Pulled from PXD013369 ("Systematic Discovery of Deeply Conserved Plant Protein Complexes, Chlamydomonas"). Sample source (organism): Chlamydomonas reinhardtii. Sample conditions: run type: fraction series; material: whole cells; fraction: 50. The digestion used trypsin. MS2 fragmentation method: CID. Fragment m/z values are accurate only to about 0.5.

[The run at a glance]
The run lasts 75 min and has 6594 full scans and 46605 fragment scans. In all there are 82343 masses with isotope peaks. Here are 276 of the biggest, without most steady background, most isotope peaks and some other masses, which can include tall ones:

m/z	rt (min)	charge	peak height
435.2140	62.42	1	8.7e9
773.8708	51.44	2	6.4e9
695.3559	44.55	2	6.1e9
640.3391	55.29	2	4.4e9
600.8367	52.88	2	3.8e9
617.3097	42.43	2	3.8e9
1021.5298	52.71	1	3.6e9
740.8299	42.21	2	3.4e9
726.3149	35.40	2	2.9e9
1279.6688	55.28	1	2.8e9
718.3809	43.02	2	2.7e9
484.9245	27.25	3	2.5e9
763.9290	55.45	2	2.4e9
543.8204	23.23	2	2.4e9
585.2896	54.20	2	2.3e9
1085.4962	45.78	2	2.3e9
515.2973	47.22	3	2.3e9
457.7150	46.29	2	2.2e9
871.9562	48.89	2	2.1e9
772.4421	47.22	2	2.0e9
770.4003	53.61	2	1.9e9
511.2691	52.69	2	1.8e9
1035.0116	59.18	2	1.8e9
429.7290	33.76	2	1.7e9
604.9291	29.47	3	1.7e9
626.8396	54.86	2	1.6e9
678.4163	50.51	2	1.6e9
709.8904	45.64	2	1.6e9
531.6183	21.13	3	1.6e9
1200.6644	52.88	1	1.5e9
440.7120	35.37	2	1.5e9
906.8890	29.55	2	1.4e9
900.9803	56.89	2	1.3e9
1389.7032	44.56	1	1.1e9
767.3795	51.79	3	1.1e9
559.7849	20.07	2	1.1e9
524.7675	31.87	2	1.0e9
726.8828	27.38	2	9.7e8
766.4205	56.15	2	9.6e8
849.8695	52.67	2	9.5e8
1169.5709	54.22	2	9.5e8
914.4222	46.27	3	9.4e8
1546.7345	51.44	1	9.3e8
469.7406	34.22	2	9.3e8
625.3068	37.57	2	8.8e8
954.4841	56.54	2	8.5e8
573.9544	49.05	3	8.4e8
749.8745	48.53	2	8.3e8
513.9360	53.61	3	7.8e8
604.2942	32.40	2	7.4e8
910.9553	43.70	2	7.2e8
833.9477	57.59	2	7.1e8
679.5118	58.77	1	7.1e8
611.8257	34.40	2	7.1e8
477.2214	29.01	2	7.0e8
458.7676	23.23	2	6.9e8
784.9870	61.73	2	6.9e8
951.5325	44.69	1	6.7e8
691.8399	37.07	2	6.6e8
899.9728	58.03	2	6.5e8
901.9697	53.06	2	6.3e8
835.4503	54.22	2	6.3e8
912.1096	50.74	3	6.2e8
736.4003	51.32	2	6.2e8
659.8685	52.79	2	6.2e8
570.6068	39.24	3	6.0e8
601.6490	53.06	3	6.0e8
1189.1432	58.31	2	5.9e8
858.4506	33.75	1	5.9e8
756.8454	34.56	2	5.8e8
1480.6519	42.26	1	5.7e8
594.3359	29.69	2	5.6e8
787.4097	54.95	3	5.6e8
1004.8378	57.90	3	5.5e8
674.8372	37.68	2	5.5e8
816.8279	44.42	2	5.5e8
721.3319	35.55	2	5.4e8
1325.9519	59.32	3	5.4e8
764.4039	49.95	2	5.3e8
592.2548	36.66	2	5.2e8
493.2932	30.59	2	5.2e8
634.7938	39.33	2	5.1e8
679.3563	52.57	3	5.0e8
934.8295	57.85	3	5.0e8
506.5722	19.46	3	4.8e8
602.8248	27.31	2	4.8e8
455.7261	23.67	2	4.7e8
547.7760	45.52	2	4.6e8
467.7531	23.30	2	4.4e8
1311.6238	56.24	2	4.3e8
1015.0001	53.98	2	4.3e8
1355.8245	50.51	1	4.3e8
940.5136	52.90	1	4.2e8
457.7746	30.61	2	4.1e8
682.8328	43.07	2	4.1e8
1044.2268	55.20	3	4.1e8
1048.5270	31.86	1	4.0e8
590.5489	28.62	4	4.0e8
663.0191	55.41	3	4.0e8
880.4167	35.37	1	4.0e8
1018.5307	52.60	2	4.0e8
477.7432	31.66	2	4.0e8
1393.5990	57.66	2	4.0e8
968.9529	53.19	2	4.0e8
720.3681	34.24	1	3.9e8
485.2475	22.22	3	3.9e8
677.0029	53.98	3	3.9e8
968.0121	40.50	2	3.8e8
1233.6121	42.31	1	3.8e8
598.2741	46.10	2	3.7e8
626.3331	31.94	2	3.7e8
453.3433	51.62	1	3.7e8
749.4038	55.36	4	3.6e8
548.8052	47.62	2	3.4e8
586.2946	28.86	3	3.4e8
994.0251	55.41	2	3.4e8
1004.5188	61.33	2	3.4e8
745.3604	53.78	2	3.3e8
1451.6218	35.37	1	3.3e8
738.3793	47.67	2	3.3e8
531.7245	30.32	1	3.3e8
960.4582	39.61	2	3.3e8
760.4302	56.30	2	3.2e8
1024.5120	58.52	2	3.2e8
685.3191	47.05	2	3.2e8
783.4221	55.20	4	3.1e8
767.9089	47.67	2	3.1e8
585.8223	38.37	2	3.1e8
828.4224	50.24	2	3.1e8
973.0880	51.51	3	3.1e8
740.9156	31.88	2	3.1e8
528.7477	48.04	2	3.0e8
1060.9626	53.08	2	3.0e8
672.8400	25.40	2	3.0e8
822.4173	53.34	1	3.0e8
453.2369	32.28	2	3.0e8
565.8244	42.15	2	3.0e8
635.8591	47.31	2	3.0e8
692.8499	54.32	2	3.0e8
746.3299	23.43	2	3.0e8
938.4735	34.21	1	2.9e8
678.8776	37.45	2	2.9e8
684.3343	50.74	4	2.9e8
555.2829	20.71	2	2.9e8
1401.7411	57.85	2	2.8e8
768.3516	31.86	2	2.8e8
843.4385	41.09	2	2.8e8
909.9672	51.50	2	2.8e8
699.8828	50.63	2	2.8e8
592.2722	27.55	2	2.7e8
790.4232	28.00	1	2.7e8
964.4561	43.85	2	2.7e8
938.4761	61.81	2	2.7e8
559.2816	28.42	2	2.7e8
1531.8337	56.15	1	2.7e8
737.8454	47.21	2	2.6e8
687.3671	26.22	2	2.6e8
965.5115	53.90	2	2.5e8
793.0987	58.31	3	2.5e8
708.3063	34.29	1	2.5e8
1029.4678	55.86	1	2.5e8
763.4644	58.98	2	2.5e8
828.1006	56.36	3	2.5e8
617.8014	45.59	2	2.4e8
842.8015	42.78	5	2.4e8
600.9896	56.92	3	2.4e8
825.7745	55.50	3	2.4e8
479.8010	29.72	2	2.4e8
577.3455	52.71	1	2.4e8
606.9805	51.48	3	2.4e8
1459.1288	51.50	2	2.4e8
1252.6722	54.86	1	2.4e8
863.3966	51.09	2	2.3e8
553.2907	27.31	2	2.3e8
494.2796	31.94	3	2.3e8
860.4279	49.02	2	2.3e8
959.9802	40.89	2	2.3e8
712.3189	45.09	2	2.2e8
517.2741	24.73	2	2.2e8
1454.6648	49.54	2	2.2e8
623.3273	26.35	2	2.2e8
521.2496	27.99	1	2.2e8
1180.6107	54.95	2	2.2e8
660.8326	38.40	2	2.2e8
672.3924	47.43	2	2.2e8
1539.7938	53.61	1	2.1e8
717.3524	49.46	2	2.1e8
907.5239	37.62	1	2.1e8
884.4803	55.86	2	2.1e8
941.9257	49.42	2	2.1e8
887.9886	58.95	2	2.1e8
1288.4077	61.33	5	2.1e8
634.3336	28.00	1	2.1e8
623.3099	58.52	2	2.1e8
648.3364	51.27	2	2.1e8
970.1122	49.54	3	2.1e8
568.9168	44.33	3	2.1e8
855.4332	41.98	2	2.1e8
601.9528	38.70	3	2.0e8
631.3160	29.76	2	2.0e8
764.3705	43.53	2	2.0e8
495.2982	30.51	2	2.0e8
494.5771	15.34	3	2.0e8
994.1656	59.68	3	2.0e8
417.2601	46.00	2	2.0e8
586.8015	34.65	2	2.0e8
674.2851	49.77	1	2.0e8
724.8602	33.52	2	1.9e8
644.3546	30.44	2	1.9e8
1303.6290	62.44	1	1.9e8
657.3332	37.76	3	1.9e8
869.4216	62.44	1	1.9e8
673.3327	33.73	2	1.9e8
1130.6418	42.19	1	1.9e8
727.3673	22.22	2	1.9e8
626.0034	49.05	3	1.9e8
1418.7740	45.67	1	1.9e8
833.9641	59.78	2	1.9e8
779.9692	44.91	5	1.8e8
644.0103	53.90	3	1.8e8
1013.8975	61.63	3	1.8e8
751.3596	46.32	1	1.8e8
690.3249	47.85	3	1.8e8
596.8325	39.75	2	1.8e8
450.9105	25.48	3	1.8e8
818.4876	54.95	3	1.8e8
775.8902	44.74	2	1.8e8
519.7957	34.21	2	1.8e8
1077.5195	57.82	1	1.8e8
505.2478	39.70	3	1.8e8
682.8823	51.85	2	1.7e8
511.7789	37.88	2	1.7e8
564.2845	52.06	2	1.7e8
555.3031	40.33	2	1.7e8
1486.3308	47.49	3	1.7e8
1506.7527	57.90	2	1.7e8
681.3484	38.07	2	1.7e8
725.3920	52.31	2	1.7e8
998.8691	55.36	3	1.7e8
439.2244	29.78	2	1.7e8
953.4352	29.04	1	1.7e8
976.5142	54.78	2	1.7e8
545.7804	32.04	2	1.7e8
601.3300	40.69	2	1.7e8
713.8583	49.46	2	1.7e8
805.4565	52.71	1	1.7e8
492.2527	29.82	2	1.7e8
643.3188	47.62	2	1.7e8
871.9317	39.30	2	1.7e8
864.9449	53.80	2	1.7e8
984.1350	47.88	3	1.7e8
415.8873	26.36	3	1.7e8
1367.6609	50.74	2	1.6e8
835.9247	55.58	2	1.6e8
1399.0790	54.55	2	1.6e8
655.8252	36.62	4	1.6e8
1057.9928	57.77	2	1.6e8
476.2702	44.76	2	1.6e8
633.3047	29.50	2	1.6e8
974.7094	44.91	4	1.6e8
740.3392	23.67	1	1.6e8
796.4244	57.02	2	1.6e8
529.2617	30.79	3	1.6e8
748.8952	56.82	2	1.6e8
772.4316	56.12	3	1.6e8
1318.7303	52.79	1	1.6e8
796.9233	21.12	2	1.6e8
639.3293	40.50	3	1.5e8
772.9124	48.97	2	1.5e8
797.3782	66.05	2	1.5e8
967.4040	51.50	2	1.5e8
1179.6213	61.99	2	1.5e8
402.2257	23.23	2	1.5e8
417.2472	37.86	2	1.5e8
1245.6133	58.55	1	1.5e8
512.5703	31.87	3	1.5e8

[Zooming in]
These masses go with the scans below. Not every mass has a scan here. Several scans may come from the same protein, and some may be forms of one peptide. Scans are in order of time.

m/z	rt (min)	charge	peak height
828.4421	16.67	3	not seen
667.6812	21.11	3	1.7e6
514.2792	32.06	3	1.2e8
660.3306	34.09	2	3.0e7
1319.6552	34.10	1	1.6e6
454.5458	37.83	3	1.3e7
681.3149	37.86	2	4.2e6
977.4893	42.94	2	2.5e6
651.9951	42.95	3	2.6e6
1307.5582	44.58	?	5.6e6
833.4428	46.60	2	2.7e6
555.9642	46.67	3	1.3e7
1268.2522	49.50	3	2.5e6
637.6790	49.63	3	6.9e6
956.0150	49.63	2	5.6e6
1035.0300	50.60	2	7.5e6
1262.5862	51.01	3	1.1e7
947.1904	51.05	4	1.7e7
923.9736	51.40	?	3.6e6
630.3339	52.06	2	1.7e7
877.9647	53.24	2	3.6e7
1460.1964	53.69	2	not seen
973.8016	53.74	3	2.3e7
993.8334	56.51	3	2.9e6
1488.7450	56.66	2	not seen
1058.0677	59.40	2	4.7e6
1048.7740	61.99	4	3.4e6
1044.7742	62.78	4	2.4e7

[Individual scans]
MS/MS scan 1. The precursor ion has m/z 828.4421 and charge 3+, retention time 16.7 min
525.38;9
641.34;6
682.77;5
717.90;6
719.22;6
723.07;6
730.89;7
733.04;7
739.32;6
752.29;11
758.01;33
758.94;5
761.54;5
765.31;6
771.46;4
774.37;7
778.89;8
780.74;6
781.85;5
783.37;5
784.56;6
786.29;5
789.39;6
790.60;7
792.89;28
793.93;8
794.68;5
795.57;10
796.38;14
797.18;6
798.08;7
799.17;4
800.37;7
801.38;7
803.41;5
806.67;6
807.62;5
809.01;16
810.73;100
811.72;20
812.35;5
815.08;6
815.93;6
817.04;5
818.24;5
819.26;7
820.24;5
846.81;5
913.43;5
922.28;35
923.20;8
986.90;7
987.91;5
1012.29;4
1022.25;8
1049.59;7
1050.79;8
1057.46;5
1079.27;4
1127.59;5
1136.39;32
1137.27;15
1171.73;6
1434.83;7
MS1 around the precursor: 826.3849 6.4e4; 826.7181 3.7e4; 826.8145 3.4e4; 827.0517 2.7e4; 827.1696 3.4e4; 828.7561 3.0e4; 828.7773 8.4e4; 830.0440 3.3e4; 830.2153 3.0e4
Leading candidate: VLGGGGAEPAPAKEEAPPPEKKPEK
Match probability: 0.99
Alternatives: none in contention
Protein: TRAF3-interacting protein 1 (CHLRE_11g467739v5, A8JBY2)
Matched peaks: y17 2+ (922.28); y6 or y23 3+ (758.01); y23 2+ (1136.39); b10 (809.01); y24 3+ (795.57); y9 2+ (525.38); y19 2+ (1022.25); b8 (641.34); b16 2+ (717.90)

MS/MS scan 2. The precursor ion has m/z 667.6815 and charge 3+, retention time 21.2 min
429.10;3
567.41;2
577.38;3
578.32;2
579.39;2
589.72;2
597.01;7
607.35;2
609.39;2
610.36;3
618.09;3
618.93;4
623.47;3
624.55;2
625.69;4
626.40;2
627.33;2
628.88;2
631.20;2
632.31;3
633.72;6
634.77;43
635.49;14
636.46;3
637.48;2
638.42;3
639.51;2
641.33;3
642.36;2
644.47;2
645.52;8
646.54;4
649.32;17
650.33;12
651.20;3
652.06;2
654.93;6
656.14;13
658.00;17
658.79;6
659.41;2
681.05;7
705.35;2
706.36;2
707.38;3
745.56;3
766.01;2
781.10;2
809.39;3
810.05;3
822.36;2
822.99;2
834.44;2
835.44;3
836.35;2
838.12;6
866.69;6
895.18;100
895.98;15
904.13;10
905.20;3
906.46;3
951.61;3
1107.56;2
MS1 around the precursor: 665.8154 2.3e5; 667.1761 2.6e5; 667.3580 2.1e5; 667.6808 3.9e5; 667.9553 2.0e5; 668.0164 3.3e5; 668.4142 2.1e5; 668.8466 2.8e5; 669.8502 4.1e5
Against scan 1, this peptide measures about 482.28 Da lighter. Recurring here: scan 1's b8. Moved by the same mass, divided by the ion's charge: scan 1's y17 2+ to 681.05 (y13 2+ here), y19 2+ to 781.10 (y15 2+ here), y23 2+ to 895.18 (y19 2+ here), y24 3+ to 634.77 (y20 3+ here).
Leading candidate: VLGGGGAEPAPAKEEAPPPEK
Match probability: 0.99
Alternatives: none in contention
Protein: TRAF3-interacting protein 1 (CHLRE_11g467739v5, A8JBY2)
Matched peaks: y19 2+ (895.18); y20 3+ (634.77); y13 2+ (681.05); y17 2+ (838.12); y12 2+ (632.31); y14 2+ (745.56); y20 2+ (951.61); b8 (641.33); y6 (638.42); b11 (906.46); y15 2+ (781.10); y5 (567.41)

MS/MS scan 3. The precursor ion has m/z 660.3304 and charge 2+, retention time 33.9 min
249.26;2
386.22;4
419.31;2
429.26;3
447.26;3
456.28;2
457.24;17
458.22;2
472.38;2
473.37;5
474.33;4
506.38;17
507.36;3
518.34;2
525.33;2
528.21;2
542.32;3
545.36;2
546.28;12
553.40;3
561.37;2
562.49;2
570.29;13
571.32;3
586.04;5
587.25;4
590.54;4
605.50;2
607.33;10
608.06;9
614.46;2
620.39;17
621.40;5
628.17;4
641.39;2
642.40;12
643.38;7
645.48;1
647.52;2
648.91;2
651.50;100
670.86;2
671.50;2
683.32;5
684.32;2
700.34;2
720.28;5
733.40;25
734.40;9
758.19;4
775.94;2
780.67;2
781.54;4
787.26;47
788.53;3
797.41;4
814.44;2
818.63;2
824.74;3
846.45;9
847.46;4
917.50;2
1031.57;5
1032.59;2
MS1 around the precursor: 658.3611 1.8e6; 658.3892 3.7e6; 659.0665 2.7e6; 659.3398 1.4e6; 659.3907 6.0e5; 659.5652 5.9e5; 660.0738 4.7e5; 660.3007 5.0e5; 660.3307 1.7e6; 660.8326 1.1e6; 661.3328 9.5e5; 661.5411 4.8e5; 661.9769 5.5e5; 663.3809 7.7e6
Leading candidate: QC[+57.0215]NAILNPYAR
Match probability: 0.99
Alternatives: none in contention
Protein: Protein transport protein SEC23 (CHLRE_03g180850v5, A8JH39)
Matched peaks: parent-H2O 2+ (651.50); y6 (733.40); y4 (506.38); y5 (620.39); b4-NH3 (457.24); b5-NH3 (570.29); y7 (846.45); y6 isotope (734.40); y5 isotope (621.40); y9 (1031.57); b6-NH3 (683.32); b3-NH3 (386.22); y7 isotope (847.46); b7-NH3 (797.41); y4 isotope (507.36); b5-NH3 isotope (571.32); y8 (917.50); b4-NH3 isotope (458.22); b7 (814.44); y9 isotope (1032.59); b6-NH3 isotope (684.32); b6 (700.34)

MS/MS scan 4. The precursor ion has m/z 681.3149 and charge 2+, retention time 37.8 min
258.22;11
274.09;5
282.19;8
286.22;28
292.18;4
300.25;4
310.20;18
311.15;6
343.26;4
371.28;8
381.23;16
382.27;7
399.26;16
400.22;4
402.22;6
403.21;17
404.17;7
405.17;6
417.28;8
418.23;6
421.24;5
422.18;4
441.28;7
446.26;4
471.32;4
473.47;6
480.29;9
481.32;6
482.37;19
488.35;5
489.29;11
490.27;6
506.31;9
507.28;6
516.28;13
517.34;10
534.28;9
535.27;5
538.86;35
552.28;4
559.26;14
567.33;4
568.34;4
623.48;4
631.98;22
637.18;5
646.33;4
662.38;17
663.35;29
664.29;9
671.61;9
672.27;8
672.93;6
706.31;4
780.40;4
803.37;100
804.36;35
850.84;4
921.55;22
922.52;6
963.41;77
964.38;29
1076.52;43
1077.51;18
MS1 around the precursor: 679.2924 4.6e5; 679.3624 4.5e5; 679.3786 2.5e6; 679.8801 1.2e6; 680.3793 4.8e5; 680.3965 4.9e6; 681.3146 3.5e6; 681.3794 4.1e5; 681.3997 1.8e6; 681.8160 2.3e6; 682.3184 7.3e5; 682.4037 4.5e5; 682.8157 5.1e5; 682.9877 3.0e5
Leading candidate: VWIC[+57.0215]PFC[+57.0215]HSR
Match probability: 0.99
Alternatives: none in contention
Protein: Protein transport protein SEC23 (CHLRE_03g180850v5, A8JH39)
Matched peaks: y6 (803.37); y7 (963.41); y8 (1076.52); y6 isotope (804.36); y8 2+ (538.86); y7 isotope (964.38); b2 (286.22); y9 2+ (631.98); y7 2+ (482.37); y8 isotope (1077.51); b3-H2O or y3-H2O (381.23); y3 or b3 (399.26); y4 or b4 (559.26); a2 (258.22); parent-H2O 2+ (672.27); a3 (371.28); y6 2+ (402.22); y5 (706.31)

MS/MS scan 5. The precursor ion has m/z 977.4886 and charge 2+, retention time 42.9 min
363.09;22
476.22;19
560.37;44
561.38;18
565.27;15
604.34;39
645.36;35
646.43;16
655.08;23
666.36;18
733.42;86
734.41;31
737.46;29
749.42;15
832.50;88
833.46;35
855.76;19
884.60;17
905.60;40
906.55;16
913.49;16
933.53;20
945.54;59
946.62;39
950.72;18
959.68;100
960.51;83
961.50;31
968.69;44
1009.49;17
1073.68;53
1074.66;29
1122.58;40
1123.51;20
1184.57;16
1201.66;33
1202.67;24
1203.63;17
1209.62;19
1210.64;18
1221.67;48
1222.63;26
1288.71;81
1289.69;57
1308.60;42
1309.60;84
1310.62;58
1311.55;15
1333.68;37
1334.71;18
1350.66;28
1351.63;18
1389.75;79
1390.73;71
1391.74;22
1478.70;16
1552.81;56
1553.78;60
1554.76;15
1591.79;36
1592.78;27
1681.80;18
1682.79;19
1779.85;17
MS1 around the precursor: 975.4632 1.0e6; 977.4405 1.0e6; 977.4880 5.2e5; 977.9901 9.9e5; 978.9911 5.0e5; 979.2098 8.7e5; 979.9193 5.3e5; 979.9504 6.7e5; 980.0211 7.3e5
Leading candidate: GSKEYTSQQIVEQLGMR
Match probability: 0.99
Alternatives: none in contention
Protein: Protein transport protein SEC23 (CHLRE_03g180850v5, A8JH39)
Matched peaks: y7 (832.50); y6 (733.42); y11 (1288.71); y12 (1389.75); y12 isotope (1390.73); y13 isotope (1553.78); y8 (945.54); y11 isotope (1289.69); y13 (1552.81); y9 (1073.68); b11 (1221.67); parent-H2O 2+ (968.69); y15 2+ (905.60); b10 (1122.58); y5 (604.34); y8 isotope (946.62); b12-NH3 (1333.68); b14 (1591.79); y7 isotope (833.46); y10 (1201.66); y6 isotope (734.41); y9 isotope (1074.66); b12 (1350.66); b14 isotope (1592.78); b11 isotope (1222.63); y10 isotope (1202.67); y3 (363.09); b10 isotope (1123.51); y4 (476.22); y14 isotope (1682.79); b12 isotope (1351.63); y14 (1681.80); b12-NH3 isotope (1334.71); b6 (666.36); b16 (1779.85); b9 (1009.49); y10-NH3 (1184.57); b13 (1478.70); b5 (565.27)

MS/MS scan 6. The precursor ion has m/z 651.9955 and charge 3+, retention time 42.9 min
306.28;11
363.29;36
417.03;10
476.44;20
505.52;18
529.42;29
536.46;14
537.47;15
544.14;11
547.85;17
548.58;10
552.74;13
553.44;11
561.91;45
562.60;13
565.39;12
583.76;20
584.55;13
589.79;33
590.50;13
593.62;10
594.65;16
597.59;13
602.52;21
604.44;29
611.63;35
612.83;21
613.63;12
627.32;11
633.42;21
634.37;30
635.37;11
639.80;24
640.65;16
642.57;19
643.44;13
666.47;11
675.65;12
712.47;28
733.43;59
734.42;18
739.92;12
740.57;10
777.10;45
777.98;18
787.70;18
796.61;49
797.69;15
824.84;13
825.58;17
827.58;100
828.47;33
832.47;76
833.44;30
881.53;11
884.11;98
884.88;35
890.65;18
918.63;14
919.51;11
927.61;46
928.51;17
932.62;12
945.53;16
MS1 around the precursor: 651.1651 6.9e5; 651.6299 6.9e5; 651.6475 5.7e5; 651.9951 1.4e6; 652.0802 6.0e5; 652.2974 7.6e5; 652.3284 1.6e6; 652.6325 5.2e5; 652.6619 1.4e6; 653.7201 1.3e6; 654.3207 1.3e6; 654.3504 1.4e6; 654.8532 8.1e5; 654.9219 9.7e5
Same neutral mass as scan 5, at another charge and at about the same time. The peaks in common include scan 5's b5, b6, y3, y4, y5, y6, y7 and y8.
Leading candidate: GSKEYTSQQIVEQLGMR
Match probability: 0.99
Alternatives: none in contention
Protein: Protein transport protein SEC23 (CHLRE_03g180850v5, A8JH39)
Matched peaks: y7 (832.47); y6 (733.43); b14 2+ (796.61); y13 2+ (777.10); b10 2+ (561.91); y3 (363.29); b11 2+ (611.63); y7 isotope (833.44); y5 (604.44); y4 (476.44); b16 2+ (890.65); y6 isotope (734.42); b9 2+ (505.52); y8 (945.53); y9 2+ (537.47); b13 2+ (739.92); b5 (565.39); b6 (666.47); b8 (881.53); y2 (306.28)

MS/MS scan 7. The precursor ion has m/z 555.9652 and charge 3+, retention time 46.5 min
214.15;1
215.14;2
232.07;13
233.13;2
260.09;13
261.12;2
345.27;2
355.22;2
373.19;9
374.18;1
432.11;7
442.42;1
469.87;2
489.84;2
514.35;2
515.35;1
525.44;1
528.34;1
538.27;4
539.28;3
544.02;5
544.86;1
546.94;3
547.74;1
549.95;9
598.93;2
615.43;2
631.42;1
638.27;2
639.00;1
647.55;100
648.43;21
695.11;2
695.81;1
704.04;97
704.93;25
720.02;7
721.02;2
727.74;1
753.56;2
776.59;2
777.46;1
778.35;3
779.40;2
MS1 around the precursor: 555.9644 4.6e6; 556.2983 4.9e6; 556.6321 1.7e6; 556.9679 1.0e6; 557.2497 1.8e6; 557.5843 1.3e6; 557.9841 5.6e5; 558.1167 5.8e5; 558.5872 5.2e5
Leading candidate: C[+57.0215]VIPFASIYTPNKR
Match probability: 0.99
Alternatives: none in contention
Protein: Protein transport protein SEC23 (CHLRE_03g180850v5, A8JH39)
Matched peaks: y11 2+ (647.55); y12 2+ (704.04); a2 (232.07); b2 (260.09); parent-H2O 3+ (549.95); b3 (373.19); y11 3+ (432.11); y6 (778.35); y8 2+ (489.84); a3 (345.27); y4 (514.35); y13 2+ (753.56); y5 (615.43); y6 isotope (779.40); b3 isotope (374.18); y4 isotope (515.35)

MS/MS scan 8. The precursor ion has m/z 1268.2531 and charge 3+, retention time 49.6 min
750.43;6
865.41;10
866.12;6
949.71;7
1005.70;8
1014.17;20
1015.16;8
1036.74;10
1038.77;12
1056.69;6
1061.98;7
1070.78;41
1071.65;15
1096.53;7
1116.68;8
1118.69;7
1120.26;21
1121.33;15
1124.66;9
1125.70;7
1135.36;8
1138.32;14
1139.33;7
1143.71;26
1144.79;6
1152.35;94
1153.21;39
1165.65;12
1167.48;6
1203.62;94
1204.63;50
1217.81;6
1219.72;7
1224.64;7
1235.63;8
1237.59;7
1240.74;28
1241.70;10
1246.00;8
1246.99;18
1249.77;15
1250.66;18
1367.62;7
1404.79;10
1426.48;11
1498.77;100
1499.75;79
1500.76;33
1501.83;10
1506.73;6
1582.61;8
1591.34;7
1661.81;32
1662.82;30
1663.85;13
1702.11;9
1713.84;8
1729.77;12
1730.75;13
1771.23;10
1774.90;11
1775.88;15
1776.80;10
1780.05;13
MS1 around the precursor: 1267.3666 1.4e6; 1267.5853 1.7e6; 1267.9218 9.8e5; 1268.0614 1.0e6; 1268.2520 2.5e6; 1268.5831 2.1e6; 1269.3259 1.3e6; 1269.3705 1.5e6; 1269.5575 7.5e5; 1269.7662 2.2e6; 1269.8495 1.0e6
Leading candidate: NHFPAHYQGISDTNM[+15.9949]PAELYPNYC[+57.0215]TIEYTLPK picked at isotope +2
Match probability: 0.45
Alternatives: NHFPAHYQGISDTN[+0.9840]M[+15.9949]PAELYPNYC[+57.0215]TIEYTLPK picked at isotope +1, 0.35; NHFPAHYQGISDTNM[+15.9949]PAELYPN[+0.9840]YC[+57.0215]TIEYTLPK picked at isotope +1, 0.05
The extra dalton could be deamidation or an isotope peak.
Protein: Protein transport protein SEC23 (CHLRE_03g180850v5, A8JH39)
Matched peaks, assuming the first: y12 (1498.77); b20 2+ (1152.35); y12 isotope (1499.75); b19 2+ (1070.78); y13 (1661.81); y13 isotope (1662.82); b18 2+ (1014.17); b15 isotope (1730.75); b15 (1729.77); b10 (1165.65); y14 (1774.90); y17 2+ (1036.74); b15 2+ (865.41); y29 2+ (1702.11); y9 (1124.66); b14 (1582.61); b11-NH3 (1235.63); b29-H2O 2+ (1713.84); a11 (1224.64); y9 isotope (1125.70); b17 2+ (949.71); b12 (1367.62); y6 (750.43); y20 2+ (1217.81)

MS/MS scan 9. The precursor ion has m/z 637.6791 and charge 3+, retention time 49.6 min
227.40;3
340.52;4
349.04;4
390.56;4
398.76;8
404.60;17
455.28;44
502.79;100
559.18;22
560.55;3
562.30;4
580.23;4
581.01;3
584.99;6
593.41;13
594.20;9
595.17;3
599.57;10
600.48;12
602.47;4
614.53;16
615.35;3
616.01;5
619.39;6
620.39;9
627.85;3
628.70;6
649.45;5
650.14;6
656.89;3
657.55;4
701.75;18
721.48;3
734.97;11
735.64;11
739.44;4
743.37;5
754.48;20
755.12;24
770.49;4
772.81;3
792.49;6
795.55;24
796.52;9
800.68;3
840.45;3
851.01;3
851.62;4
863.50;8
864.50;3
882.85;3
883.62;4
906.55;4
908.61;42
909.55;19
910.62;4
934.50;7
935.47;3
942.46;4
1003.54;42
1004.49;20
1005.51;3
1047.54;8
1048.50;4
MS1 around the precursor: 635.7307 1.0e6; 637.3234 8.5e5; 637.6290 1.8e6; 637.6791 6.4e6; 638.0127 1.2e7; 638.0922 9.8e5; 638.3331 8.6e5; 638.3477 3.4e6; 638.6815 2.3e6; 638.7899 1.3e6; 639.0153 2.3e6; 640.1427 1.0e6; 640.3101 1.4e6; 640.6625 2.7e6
Leading candidate: RLPTMPVLPYEPIPC[+57.0215]K
Match probability: 0.99
Alternatives: none in contention
Protein: Protein transport protein SEC23 (CHLRE_03g180850v5, A8JH39)
Matched peaks: b8 (908.61); y8 (1003.54); b7 (795.55); y9 2+ (559.18); y8 isotope (1004.49); b13 2+ (754.48); b8 isotope (909.55); y3 (404.60); y5 (614.53); b5 or y10-H2O 2+ (599.57); b7 isotope (796.52); b10 2+ (584.99); b11 2+ (649.45); y6 (743.37); y7 (906.55); y5 isotope (615.35)

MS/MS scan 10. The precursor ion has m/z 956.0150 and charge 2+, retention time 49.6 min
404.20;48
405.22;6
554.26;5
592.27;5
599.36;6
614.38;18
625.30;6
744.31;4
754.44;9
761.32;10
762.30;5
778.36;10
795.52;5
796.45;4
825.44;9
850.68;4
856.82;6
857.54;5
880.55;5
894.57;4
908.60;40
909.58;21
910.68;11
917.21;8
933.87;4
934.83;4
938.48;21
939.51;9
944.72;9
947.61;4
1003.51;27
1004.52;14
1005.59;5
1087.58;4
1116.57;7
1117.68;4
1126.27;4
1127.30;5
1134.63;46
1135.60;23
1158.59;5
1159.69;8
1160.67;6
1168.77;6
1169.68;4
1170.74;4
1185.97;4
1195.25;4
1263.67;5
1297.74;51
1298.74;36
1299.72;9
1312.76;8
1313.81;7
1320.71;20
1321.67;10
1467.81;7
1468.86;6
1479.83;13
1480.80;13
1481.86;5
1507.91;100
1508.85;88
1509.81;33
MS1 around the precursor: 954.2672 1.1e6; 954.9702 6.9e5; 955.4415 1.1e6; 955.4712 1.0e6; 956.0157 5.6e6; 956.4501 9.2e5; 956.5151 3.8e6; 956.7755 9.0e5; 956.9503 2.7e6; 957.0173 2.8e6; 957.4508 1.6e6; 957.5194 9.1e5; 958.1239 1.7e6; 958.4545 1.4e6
Same neutral mass as scan 9, in a different charge state and at about the same time. The peaks in common include scan 9's b7, b8, b13 2+, y3, y5 and y8.
Leading candidate: RLPTMPVLPYEPIPC[+57.0215]K
Match probability: 0.90
Alternatives: none in contention
Protein: Protein transport protein SEC23 (CHLRE_03g180850v5, A8JH39)
Matched peaks: b13 (1507.91); b13 isotope (1508.85); b11 (1297.74); y3 (404.20); b8 (908.60); b11 isotope (1298.74); y8 (1003.51); b8 isotope (909.58); y5 (614.38); y8 isotope (1004.52); a13 (1479.83); b7-NH3 (778.36); b13 2+ (754.44); y11 (1312.76); y11 isotope (1313.81); y9 (1116.57); b10 (1168.77); b5 (599.36); y3 isotope (405.22); b7 (795.52); a8 (880.55); b9 (1005.59); b10 isotope (1169.68); y9 isotope (1117.68)

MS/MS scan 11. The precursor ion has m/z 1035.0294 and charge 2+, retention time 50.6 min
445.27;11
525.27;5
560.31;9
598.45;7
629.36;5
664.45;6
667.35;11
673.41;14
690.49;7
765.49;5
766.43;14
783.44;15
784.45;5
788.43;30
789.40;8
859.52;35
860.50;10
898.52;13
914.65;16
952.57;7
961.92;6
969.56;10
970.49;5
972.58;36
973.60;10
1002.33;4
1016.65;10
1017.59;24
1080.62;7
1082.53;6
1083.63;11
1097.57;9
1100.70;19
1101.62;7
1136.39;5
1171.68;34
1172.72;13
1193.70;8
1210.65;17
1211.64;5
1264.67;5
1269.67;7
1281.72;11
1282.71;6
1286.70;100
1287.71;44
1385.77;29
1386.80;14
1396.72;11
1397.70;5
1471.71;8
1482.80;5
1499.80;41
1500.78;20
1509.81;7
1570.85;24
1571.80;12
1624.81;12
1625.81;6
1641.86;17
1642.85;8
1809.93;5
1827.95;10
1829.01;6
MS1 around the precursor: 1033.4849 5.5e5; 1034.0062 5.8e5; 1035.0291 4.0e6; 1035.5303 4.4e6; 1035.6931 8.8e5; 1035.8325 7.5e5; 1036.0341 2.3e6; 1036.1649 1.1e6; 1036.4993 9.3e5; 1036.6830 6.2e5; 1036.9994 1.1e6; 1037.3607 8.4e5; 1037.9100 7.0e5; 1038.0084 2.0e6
Leading candidate: LQGEAANVDAQLADLDGQIK
Match probability: 0.99
Alternatives: none in contention
Protein: TRAF3-interacting protein 1 (CHLRE_11g467739v5, A8JBY2)
Matched peaks: y12 (1286.70); y12 isotope (1287.71); y14 (1499.80); y9 (972.58); y8 (859.52); y11 (1171.68); y7 (788.43); y13 (1385.77); y15 (1570.85); y14 isotope (1500.78); y10 (1100.70); b12 (1210.65); y16 (1641.86); y18 2+ (914.65); b8 (783.44); y6 (673.41); y13 isotope (1386.80); b8-NH3 (766.43); y11 isotope (1172.72); b9 (898.52); b16 (1624.81); y15 isotope (1571.80); y10-NH3 (1083.63); y4 (445.27); b13 (1281.72); b14 (1396.72); b7-NH3 (667.35); b10 (969.56); y9 isotope (973.60); y8 isotope (860.50); y18 (1827.95); y5 (560.31); b11 (1097.57); y7 isotope (789.40); b12-NH3 (1193.70); y16 isotope (1642.85); y10 isotope (1101.62); b10-NH3 (952.57); b15 (1509.81); b11-NH3 (1080.62); y12-NH3 (1269.67); b16 isotope (1625.81); y10-H2O (1082.53); y18 isotope (1829.01); b13 isotope (1282.71); b13-NH3 (1264.67); b12 isotope (1211.64); b10 isotope (970.49); b8 isotope (784.45); b8-H2O (765.49); b14 isotope (1397.70); y14-NH3 (1482.80)

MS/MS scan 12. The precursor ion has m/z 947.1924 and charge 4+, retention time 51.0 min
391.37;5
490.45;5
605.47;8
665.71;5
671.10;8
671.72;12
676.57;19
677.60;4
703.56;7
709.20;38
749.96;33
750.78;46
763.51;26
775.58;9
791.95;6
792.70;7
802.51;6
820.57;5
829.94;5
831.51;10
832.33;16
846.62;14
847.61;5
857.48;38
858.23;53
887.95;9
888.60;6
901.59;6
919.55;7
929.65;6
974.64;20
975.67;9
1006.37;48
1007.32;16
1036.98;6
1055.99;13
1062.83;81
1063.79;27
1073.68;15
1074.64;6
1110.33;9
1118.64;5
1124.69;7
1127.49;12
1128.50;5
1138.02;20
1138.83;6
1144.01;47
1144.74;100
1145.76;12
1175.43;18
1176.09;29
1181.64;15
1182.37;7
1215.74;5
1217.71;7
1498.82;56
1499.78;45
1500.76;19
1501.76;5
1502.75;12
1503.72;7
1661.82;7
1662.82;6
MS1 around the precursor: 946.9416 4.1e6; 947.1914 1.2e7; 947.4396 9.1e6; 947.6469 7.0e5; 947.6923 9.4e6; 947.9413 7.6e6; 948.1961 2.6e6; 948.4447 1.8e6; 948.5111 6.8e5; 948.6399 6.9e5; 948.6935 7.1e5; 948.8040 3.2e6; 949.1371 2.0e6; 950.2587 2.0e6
Leading candidate: NHFPAHYQGISDTNMPAELYPNYC[+57.0215]TIEYTLPK picked at isotope +1
Match probability: 0.90
Alternatives: none in contention
Protein: Protein transport protein SEC23 (CHLRE_03g180850v5, A8JH39)
Matched peaks: b19 2+ (1062.83); y12 (1498.82); b18 2+ (1006.37); b20 2+ (1144.01); y6 (750.78); y12 isotope (1499.78); b15 2+ (857.48); y12 2+ (749.96); b20 3+ (763.51); b30 3+ (1181.64); y27 3+ (1073.68); y7-NH3 (846.62); y13 2+ (831.51); b23 3+ or y14 2+ (887.95); b18 3+ (671.10); y13 (1661.82); y9 (1124.69); y17 2+ (1036.98); b14 2+ (791.95); y13 isotope (1662.82); y7-NH3 isotope (847.61)

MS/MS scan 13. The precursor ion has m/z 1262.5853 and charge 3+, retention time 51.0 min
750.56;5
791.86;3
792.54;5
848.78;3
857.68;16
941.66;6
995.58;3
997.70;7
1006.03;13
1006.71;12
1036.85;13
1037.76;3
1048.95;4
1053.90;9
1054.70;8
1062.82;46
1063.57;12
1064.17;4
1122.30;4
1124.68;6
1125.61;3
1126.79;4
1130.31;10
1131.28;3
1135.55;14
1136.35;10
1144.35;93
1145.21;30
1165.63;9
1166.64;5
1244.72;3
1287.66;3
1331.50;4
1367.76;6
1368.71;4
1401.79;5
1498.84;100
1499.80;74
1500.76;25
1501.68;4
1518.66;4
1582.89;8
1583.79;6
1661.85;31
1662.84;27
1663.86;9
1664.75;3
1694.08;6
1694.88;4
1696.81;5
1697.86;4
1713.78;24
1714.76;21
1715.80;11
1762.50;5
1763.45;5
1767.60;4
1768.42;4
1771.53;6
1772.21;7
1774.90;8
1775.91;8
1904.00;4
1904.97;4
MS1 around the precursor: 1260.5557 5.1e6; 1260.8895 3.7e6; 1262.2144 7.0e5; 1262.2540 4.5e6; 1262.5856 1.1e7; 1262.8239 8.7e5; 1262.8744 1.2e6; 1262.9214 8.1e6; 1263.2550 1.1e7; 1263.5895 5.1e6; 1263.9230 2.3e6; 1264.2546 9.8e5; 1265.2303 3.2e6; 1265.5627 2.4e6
Leading candidate: NHFPAHYQGISDTNMPAELYPNYC[+57.0215]TIEYTLPK picked at isotope +1
Match probability: 0.60
Alternatives: NHFPAHYQGISDTN[+0.9840]MPAELYPNYC[+57.0215]TIEYTLPK, 0.20; NHFPAHYQGISDTNMPAELYPN[+0.9840]YC[+57.0215]TIEYTLPK, 0.05
The extra dalton could be deamidation or an isotope peak.
Protein: Protein transport protein SEC23 (CHLRE_03g180850v5, A8JH39)
Matched peaks, assuming the first: y12 (1498.84); b20 2+ (1144.35); y12 isotope (1499.80); b19 2+ (1062.82); y13 (1661.85); y13 isotope (1662.84); b15 (1713.78); b15 2+ (857.68); b18 2+ (1006.03); y17 2+ (1036.85); b10 (1165.63); b19-H2O 2+ or b19-NH3 2+ (1053.90); y14 (1774.90); b27 2+ or b14 (1582.89); y14 isotope (1775.91); b30 2+ (1771.53); b12 (1367.76); y29 2+ (1694.08); y9 (1124.68); b17 2+ (941.66); b15-NH3 (1696.81); b30-H2O 2+ (1762.50); y6 (750.56); b10 isotope (1166.64); y11 (1401.79); y30 2+ (1767.60); y15 (1904.00); b12 isotope (1368.71); b15-NH3 isotope (1697.86); y15 isotope (1904.97); y9 isotope (1125.61); b8 (995.58); y10 (1287.66)

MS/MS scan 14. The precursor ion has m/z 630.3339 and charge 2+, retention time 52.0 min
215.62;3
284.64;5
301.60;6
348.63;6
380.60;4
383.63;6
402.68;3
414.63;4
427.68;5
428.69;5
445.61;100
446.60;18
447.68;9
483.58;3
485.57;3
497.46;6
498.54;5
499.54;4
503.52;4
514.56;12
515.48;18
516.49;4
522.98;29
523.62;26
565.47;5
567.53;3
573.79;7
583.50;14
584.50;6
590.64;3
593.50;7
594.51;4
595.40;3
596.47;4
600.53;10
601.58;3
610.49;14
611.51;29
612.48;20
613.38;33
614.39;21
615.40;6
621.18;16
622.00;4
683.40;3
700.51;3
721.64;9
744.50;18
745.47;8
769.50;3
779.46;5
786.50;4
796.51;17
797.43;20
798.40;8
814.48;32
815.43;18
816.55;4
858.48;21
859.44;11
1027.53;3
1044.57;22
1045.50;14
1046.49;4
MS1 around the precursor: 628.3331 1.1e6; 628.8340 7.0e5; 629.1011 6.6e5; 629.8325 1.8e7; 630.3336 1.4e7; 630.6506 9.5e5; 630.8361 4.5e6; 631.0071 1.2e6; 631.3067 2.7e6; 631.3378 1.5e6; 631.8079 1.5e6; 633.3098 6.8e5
Leading candidate: LTWNIWPNSK picked at isotope +1
Match probability: 0.99
Alternatives: none in contention
Protein: Protein transport protein SEC23 (CHLRE_03g180850v5, A8JH39)
Matched peaks: y5-H2O (613.38); b6 (814.48); y8 2+ (522.98); y8 (1044.57); y7 (858.48); b6-NH3 (797.43); b4 (515.48); y6 (744.50); b6 isotope (815.43); b6-H2O (796.51); parent-H2O 2+ (621.18); y8 isotope (1045.50); b5-H2O (610.49); y7 isotope (859.44); b6-NH3 isotope (798.40); y6 isotope (745.47); b4-H2O (497.46); b4 isotope (516.49); a6 (786.50); y8-NH3 (1027.53)

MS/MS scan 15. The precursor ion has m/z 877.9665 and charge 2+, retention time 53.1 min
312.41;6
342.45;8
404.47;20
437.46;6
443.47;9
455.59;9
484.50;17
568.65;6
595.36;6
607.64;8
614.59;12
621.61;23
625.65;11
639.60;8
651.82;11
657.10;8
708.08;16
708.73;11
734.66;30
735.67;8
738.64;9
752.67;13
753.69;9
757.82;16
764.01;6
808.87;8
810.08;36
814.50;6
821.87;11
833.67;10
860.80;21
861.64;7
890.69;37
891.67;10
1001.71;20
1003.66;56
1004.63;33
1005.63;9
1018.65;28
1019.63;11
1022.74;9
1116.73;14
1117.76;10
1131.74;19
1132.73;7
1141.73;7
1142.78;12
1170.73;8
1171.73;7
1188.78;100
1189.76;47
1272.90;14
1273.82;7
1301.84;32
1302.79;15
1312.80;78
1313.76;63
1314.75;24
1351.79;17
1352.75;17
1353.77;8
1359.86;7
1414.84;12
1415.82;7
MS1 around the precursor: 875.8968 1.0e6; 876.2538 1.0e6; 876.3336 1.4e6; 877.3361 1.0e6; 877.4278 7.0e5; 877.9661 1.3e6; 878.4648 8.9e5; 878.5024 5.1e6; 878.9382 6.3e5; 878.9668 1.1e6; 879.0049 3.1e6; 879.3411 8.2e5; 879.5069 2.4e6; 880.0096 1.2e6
Compared with scan 10, the neutral mass is about 156.10 Da lighter. Shared peaks include that scan's y3, y5, y8, y9 and y11. Shifted by that mass: that scan's b5 to 443.47 (b4 here), b7 to 639.60 (b6 here), b8 to 752.67 (b7 here), b11 to 1141.73 (b10 here), b13 to 1351.79 (b12 here).
Leading candidate: LPTMPVLPYEPIPC[+57.0215]K
Match probability: 0.99
Alternatives: none in contention
Protein: Protein transport protein SEC23 (CHLRE_03g180850v5, A8JH39)
Matched peaks: y11 (1312.80); y11 isotope (1313.76); y8 (1003.66); y8 isotope (1004.63); b6-H2O (621.61); y3 (404.47); b12 (1351.79); b12 isotope (1352.75); y9 (1116.73); b7 (752.67); y5 (614.59); y9 isotope (1117.76); b4 (443.47); y11 2+ (657.10); b6 (639.60); b10 (1141.73); y13-H2O 2+ (764.01); b3 (312.41)

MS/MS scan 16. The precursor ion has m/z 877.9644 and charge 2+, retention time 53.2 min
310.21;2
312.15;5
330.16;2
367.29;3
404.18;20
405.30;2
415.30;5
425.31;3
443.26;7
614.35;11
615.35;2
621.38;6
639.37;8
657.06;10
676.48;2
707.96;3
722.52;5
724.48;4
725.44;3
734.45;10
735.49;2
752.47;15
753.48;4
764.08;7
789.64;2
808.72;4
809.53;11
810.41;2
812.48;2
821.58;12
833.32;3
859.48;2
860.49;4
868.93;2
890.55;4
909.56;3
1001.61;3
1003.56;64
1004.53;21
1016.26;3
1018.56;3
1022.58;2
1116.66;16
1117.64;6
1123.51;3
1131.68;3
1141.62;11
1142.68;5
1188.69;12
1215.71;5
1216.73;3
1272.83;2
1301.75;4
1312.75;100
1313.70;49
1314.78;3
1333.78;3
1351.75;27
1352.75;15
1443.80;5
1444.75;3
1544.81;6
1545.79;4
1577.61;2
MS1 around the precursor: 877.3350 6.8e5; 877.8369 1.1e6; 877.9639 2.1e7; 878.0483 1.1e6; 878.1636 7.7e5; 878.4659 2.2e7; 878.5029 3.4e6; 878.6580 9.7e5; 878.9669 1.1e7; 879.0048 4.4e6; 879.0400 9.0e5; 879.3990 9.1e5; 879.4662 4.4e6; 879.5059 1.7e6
Same precursor as scan 15 and at about the same time. The peaks in common include that scan's b10, b12, y3, y5, y8, y9, y11 and y11 2+.
Leading candidate: LPTMPVLPYEPIPC[+57.0215]K
Match probability: 0.99
Alternatives: none in contention
Protein: Protein transport protein SEC23 (CHLRE_03g180850v5, A8JH39)
Matched peaks: y11 (1312.75); y8 (1003.56); y11 isotope (1313.70); b12 (1351.75); y8 isotope (1004.53); y3 (404.18); y9 (1116.66); b7 (752.47); b12 isotope (1352.75); y14 2+ (821.58); y5 (614.35); b10 (1141.62); y11 2+ (657.06); b7-H2O (734.45); b6 (639.37); b4 (443.26); b6-H2O (621.38); y13 (1544.81); y9 isotope (1117.64); y10 (1215.71); b3 (312.15); a4 (415.30); y12 (1443.80); b10 isotope (1142.68); y12 2+ (722.52); b7 isotope (753.48); y13 isotope (1545.79); a7 (724.48); b4-H2O (425.31); b10-H2O (1123.51); y12 isotope (1444.75); b12-H2O (1333.78); y10 isotope (1216.73); y3 isotope (405.30); y5 isotope (615.35); b7-H2O isotope (735.49)

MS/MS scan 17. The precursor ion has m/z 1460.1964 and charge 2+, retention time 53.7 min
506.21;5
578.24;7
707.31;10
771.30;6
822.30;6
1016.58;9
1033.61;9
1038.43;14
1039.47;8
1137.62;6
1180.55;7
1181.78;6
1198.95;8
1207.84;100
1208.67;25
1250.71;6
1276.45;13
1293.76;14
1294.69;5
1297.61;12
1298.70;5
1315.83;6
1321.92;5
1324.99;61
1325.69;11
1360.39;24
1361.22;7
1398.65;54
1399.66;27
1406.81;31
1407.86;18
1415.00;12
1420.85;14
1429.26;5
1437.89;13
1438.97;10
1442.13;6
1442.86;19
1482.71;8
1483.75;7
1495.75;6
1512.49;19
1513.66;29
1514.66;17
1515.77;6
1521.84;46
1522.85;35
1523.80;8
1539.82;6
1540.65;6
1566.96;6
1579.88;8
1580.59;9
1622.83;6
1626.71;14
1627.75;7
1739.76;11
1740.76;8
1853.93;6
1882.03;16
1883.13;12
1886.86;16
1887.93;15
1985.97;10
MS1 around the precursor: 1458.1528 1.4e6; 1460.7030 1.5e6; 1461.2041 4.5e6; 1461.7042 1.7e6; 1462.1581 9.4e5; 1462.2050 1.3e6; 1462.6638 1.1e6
Leading candidate: TVAPHPPAYVFLIDTC[+57.0215]VSEDELSAC[+57.0215]K
Match probability: 0.99
Alternatives: none in contention
Protein: Protein transport protein SEC23 (CHLRE_03g180850v5, A8JH39)
Matched peaks: y21 2+ (1207.84); y23 2+ (1324.99); y12 (1398.65); b14 (1521.84); b14 isotope (1522.85); b13 (1406.81); y13 (1513.66); y12 isotope (1399.66); y24 2+ (1360.39); b13 isotope (1407.86); y13 isotope (1514.66); y16 (1886.86); b17 (1882.03); y16 isotope (1887.93); y9 (1038.43); b12 (1293.76); y14 (1626.71); y22 2+ (1276.45); b17 isotope (1883.13); y11 (1297.61); y15 (1739.76); y6 (707.31); y17 (1985.97); b10-NH3 (1016.58); b10 (1033.61); y9 isotope (1039.47); y15 isotope (1740.76); b11 (1180.55); y5 (578.24); y14 isotope (1627.75); b8 (771.30); y7 (822.30); y10 (1137.62); b15 (1622.83); y23-H2O 2+ (1315.83); y13-H2O (1495.75); a17 (1853.93); b12 isotope (1294.69); y11 isotope (1298.70); b5 (506.21)

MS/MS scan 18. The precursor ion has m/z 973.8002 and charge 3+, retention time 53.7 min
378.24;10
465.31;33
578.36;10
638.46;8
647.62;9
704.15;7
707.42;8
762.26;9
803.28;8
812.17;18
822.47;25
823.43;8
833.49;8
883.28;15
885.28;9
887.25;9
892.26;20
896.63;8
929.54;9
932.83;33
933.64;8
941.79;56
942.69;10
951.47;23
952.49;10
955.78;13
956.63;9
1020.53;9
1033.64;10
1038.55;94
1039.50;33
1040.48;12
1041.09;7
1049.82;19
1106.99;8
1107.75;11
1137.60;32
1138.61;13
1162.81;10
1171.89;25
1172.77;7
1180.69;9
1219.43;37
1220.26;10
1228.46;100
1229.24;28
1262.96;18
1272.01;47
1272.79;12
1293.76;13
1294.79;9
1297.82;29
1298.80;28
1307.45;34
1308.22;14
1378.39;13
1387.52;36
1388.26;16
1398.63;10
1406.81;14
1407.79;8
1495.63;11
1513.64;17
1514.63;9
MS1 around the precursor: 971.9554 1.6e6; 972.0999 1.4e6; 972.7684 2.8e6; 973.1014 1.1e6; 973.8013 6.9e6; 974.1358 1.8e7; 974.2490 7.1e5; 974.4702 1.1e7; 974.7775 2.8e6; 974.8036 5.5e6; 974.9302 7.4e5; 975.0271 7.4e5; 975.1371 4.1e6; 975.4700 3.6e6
Same neutral mass as scan 17, in a different charge state and at about the same time. The peaks in common include scan 17's b13, y5, y6, y7, y9, y10, y12 and y13.
Leading candidate: TVAPHPPAYVFLIDTC[+57.0215]VSEDELSAC[+57.0215]K
Match probability: 0.99
Alternatives: none in contention
Protein: Protein transport protein SEC23 (CHLRE_03g180850v5, A8JH39)
Matched peaks: b22 2+ (1228.46); y9 (1038.55); b17 2+ (941.79); b23 2+ (1272.01); b22-H2O 2+ (1219.43); b25 2+ (1387.52); b24 2+ (1307.45); y4 (465.31); y9 isotope (1039.50); b17-H2O 2+ (932.83); y10 (1137.60); y7 (822.47); b21 2+ (1171.89); y8 (951.47); b16 2+ (892.26); b19 2+ (1049.82); b15 2+ (812.17); y13 (1513.64); b13 (1406.81); b25-H2O 2+ (1378.39); b12 (1293.76); y10 isotope (1138.61); y8 isotope (952.49); b10 (1033.64); y5 (578.36); y12 (1398.63); y3 (378.24); y13 isotope (1514.63); b11 (1180.69); b12 2+ (647.62); b12 isotope (1294.79); y9-H2O (1020.53); y7 isotope (823.43); y6 (707.42); b20 2+ (1106.99); b13 isotope (1407.79); b15-H2O 2+ (803.28); b12-H2O 2+ (638.46); b13 2+ (704.15)

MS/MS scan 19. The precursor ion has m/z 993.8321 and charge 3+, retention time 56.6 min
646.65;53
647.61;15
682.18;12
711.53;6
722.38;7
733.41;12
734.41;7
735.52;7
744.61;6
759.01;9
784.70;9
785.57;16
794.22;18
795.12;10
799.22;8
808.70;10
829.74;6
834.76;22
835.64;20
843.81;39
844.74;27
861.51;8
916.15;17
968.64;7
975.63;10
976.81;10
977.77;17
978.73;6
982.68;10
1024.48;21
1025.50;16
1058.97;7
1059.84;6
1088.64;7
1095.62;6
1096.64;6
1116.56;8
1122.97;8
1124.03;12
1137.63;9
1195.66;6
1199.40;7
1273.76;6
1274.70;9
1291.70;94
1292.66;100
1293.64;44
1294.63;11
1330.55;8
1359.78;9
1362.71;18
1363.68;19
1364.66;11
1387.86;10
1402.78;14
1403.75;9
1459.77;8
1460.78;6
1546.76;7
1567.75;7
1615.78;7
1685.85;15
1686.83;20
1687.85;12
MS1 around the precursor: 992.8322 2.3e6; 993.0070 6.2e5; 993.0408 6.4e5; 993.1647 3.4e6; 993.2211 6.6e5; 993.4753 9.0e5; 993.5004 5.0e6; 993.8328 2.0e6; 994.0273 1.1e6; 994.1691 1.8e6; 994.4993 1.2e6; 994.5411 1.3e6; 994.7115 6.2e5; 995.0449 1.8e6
Leading candidate: FLHDVVTAVQQATGFAPGLYQGDELDGK picked at isotope +3
Match probability: 0.50
Alternatives: FLHDVVTAVQQ[+0.9840]ATGFAPGLYQGDELDGK picked at isotope +2, 0.20; FLHDVVTAVQ[+0.9840]QATGFAPGLYQGDELDGK picked at isotope +2, 0.15
The extra dalton could be deamidation or an isotope peak.
Protein: TRAF3-interacting protein 1 (CHLRE_11g467739v5, A8JBY2)
Matched peaks, assuming the first: b12-NH3 (1292.66); y12 (1291.70); y12 2+ (646.65); b12-NH3 isotope (1293.64); b16 2+ (843.81); y16 2+ or b16-H2O 2+ (834.76); y9 (1024.48); y13 isotope (1363.68); y13 (1362.71); y9 isotope (1025.50); b16 (1685.85); y13 2+ (682.18); y7 (733.41); b9 (982.68); y12-NH3 (1274.70); y10 (1137.63); y8 (861.51); b6 (711.53)

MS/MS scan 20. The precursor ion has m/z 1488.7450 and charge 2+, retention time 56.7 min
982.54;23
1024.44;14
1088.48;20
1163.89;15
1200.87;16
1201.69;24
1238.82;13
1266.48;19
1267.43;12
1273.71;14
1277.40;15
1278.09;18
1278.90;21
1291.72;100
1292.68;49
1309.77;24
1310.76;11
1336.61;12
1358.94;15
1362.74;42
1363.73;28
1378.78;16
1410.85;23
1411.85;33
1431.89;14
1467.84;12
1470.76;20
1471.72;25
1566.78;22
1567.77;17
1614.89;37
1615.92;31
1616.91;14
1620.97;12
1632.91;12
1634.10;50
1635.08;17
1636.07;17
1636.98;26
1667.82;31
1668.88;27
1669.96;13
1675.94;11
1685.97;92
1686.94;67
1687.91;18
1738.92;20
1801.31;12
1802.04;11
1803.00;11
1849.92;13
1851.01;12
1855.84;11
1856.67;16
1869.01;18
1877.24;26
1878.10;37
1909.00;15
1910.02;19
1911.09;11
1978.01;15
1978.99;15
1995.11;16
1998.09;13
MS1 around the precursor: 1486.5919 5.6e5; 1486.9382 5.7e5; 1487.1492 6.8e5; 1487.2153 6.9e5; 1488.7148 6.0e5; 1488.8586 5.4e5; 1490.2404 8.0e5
Leading candidate: FLHDVVTAVQQATGFAPGLYQGDELDGK
Match probability: 0.90
Alternatives: none in contention
Protein: TRAF3-interacting protein 1 (CHLRE_11g467739v5, A8JBY2)
Matched peaks: y12 (1291.72); b16 (1685.97); b16 isotope (1686.94); y12 isotope (1292.68); y13 (1362.74); b15 (1614.89); y16 (1667.82); b15 isotope (1615.92); y13 isotope (1363.73); b12 (1309.77); b13 (1410.85); b9 (982.54); y15 (1566.78); y17 (1738.92); y15 isotope (1567.77); y19 (1995.11); y26 2+ (1358.94); y19-NH3 isotope (1978.99); y19-NH3 (1978.01); y9 (1024.44); y12-H2O (1273.71); y18-NH3 (1849.92); b11 (1238.82); b14 (1467.84); y18-NH3 isotope (1851.01); b12 isotope (1310.76)

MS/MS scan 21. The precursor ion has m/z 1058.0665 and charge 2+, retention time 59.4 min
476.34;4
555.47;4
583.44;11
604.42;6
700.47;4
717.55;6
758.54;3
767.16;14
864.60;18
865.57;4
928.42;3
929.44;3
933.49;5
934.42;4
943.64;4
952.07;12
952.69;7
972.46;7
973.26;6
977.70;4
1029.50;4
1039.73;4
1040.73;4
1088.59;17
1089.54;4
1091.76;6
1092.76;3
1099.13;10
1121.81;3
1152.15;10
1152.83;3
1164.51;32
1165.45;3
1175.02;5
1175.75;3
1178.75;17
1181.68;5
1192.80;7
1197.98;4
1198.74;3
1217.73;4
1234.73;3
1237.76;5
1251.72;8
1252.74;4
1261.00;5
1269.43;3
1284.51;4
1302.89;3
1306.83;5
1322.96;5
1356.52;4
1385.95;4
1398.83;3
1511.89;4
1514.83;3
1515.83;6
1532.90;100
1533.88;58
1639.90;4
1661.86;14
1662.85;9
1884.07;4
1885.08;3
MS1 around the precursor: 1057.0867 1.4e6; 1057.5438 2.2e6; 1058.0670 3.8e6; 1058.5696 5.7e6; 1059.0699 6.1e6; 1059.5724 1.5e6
Leading candidate: IVAGLEPENTNIFLQMLGR
Match probability: 0.99
Alternatives: none in contention
Protein: TRAF3-interacting protein 1 (CHLRE_11g467739v5, A8JBY2)
Matched peaks: y13 (1532.90); y13 isotope (1533.88); y7 (864.60); y13 2+ (767.16); y14 (1661.86); y17 2+ (952.07); b6 (583.44); y14 isotope (1662.85); b12 (1251.72); y10 (1192.80); y13-NH3 (1515.83); y9 (1091.76); y5 (604.42); y6 (717.55); y11 (1306.83); b15 (1639.90); y4 (476.34); y7 isotope (865.57); a6 (555.47); y6-NH3 (700.47); b14 (1511.89); b17 (1884.07); b12 isotope (1252.74); y8 (977.70); b12-NH3 (1234.73); y9 isotope (1092.76); y13-H2O (1514.83); b13 (1398.83); y10-NH3 (1175.75)

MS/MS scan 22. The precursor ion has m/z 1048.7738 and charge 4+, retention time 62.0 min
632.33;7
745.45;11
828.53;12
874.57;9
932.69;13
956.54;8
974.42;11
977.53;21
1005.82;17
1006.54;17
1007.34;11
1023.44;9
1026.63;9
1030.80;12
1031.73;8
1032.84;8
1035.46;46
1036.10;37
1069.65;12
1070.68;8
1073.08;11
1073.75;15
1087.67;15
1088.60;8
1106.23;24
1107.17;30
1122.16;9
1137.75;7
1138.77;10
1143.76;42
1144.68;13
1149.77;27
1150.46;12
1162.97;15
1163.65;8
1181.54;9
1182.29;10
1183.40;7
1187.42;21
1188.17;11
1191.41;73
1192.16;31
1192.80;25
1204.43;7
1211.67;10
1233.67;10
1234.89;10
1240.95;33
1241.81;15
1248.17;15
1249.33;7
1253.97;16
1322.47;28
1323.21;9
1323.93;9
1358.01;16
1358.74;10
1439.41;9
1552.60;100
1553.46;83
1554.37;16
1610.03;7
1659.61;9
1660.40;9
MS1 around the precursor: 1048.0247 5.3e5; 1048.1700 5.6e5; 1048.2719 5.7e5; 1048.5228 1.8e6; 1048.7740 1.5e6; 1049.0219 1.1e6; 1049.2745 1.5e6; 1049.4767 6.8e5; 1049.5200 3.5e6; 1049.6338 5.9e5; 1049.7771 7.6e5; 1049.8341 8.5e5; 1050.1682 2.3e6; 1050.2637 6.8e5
Leading candidate: TAIM[+15.9949]QAIQTLPEYAYVGLVTFGTHVHVYELGFTEC[+57.0215]SK picked at isotope +2
Match probability: 0.90
Alternatives: none in contention
Protein: Protein transport protein SEC23 (CHLRE_03g180850v5, A8JH39)
Matched peaks: y27 2+ (1552.60); y21 2+ (1191.41); y27 3+ (1035.46); y22 2+ (1240.95); y23 2+ (1322.47); b22 2+ (1192.80); y19 2+ (1106.23); y24 2+ or y36-H2O 3+ (1358.01); y20 2+ (1162.97); b10 (1087.67); y16 2+ (932.69); b10-H2O (1069.65); y7 (828.53); y28 3+ (1073.08); b7 (745.45); b9 (974.42); y10 (1233.67); y25 2+ (1439.41); y29 2+ (1659.61); b10 isotope (1088.60); b9-H2O (956.54); b6 (632.33)

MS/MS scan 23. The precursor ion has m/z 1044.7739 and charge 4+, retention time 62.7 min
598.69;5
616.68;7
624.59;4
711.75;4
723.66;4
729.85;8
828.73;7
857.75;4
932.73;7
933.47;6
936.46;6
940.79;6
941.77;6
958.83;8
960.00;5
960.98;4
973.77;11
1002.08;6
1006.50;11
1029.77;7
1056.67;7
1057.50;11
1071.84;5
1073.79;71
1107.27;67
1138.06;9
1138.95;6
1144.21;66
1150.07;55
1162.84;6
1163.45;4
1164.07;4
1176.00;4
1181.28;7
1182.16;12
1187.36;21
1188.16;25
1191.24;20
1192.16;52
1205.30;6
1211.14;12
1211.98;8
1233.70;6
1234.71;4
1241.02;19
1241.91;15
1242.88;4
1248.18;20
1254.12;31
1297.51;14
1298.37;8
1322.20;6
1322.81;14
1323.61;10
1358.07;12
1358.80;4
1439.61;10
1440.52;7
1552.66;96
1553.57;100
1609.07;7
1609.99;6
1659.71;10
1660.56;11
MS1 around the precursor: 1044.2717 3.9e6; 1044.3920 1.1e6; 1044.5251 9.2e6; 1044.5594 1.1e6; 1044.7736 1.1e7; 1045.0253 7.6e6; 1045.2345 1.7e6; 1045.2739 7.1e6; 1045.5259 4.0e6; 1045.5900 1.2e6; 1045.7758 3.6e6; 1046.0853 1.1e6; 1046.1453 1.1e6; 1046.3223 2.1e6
Leading candidate: TAIMQAIQTLPEYAYVGLVTFGTHVHVYELGFTEC[+57.0215]SK picked at isotope +2
Match probability: 0.99
Alternatives: none in contention
Protein: Protein transport protein SEC23 (CHLRE_03g180850v5, A8JH39)
Matched peaks: y27 2+ or b28 2+ (1552.66); b20-H2O 2+ (1073.79); y31 3+ (1187.36); y21 2+ (1191.24); y22 2+ (1241.02); b12 (1297.51); y24 2+ (1358.07); y21-H2O 2+ (1182.16); b18-H2O 2+ (973.77); y29 2+ (1659.71); y25 2+ (1439.61); b12 isotope (1298.37); y18 2+ (1056.67); y10 (1233.70); y23 2+ (1322.20); y20 2+ (1162.84); y10 isotope (1234.71)

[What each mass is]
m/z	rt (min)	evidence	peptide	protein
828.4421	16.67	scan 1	VLGGGGAEPAPAKEEAPPPEKKPEK	TRAF3-interacting protein 1 (A8JBY2)
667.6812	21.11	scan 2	VLGGGGAEPAPAKEEAPPPEK	TRAF3-interacting protein 1 (A8JBY2)
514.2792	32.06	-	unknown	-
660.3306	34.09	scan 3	QC[+57.0215]NAILNPYAR	Protein transport protein SEC23 (A8JH39)
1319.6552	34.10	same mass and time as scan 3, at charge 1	QC[+57.0215]NAILNPYAR	Protein transport protein SEC23 (A8JH39)
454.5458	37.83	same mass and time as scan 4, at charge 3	VWIC[+57.0215]PFC[+57.0215]HSR	Protein transport protein SEC23 (A8JH39)
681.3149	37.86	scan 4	VWIC[+57.0215]PFC[+57.0215]HSR	Protein transport protein SEC23 (A8JH39)
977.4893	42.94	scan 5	GSKEYTSQQIVEQLGMR	Protein transport protein SEC23 (A8JH39)
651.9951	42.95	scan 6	GSKEYTSQQIVEQLGMR	Protein transport protein SEC23 (A8JH39)
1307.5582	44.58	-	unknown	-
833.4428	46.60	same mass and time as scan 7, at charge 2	C[+57.0215]VIPFASIYTPNKR	Protein transport protein SEC23 (A8JH39)
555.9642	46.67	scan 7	C[+57.0215]VIPFASIYTPNKR	Protein transport protein SEC23 (A8JH39)
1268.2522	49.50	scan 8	NHFPAHYQGISDTNM[+15.9949]PAELYPNYC[+57.0215]TIEYTLPK picked at isotope +2 (uncertain)	Protein transport protein SEC23 (A8JH39)
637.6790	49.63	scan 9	RLPTMPVLPYEPIPC[+57.0215]K	Protein transport protein SEC23 (A8JH39)
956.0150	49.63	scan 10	RLPTMPVLPYEPIPC[+57.0215]K	Protein transport protein SEC23 (A8JH39)
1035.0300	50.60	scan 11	LQGEAANVDAQLADLDGQIK	TRAF3-interacting protein 1 (A8JBY2)
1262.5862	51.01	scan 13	NHFPAHYQGISDTNMPAELYPNYC[+57.0215]TIEYTLPK picked at isotope +1 (uncertain)	Protein transport protein SEC23 (A8JH39)
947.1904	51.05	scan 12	NHFPAHYQGISDTNMPAELYPNYC[+57.0215]TIEYTLPK picked at isotope +1	Protein transport protein SEC23 (A8JH39)
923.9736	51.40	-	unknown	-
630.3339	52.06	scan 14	LTWNIWPNSK picked at isotope +1	Protein transport protein SEC23 (A8JH39)
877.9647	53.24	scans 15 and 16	LPTMPVLPYEPIPC[+57.0215]K	Protein transport protein SEC23 (A8JH39)
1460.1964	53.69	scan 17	TVAPHPPAYVFLIDTC[+57.0215]VSEDELSAC[+57.0215]K	Protein transport protein SEC23 (A8JH39)
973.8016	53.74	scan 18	TVAPHPPAYVFLIDTC[+57.0215]VSEDELSAC[+57.0215]K	Protein transport protein SEC23 (A8JH39)
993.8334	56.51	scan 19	FLHDVVTAVQQATGFAPGLYQGDELDGK picked at isotope +3 (uncertain)	TRAF3-interacting protein 1 (A8JBY2)
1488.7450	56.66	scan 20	FLHDVVTAVQQATGFAPGLYQGDELDGK	TRAF3-interacting protein 1 (A8JBY2)
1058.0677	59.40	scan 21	IVAGLEPENTNIFLQMLGR	TRAF3-interacting protein 1 (A8JBY2)
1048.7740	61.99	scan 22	TAIM[+15.9949]QAIQTLPEYAYVGLVTFGTHVHVYELGFTEC[+57.0215]SK picked at isotope +2	Protein transport protein SEC23 (A8JH39)
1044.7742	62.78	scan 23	TAIMQAIQTLPEYAYVGLVTFGTHVHVYELGFTEC[+57.0215]SK picked at isotope +2	Protein transport protein SEC23 (A8JH39)

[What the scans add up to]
- Scans 1, 2, 11, 19, 20 and 21: 5 peptides of TRAF3-interacting protein 1 (CHLRE_11g467739v5, A8JBY2). These scans cover residues 36-63, 97-115, 129-153 and 460-479 of its 510 residues.
- Scans 3, 4, 5, 6, 7, 8, 9, 10, 12, 13, 14, 15, 16, 17, 18, 22 and 23: 10 peptides of Protein transport protein SEC23 (CHLRE_03g180850v5, A8JH39). These scans cover residues 14-23, 29-68, 75-179 and 185-201 of its 762 residues.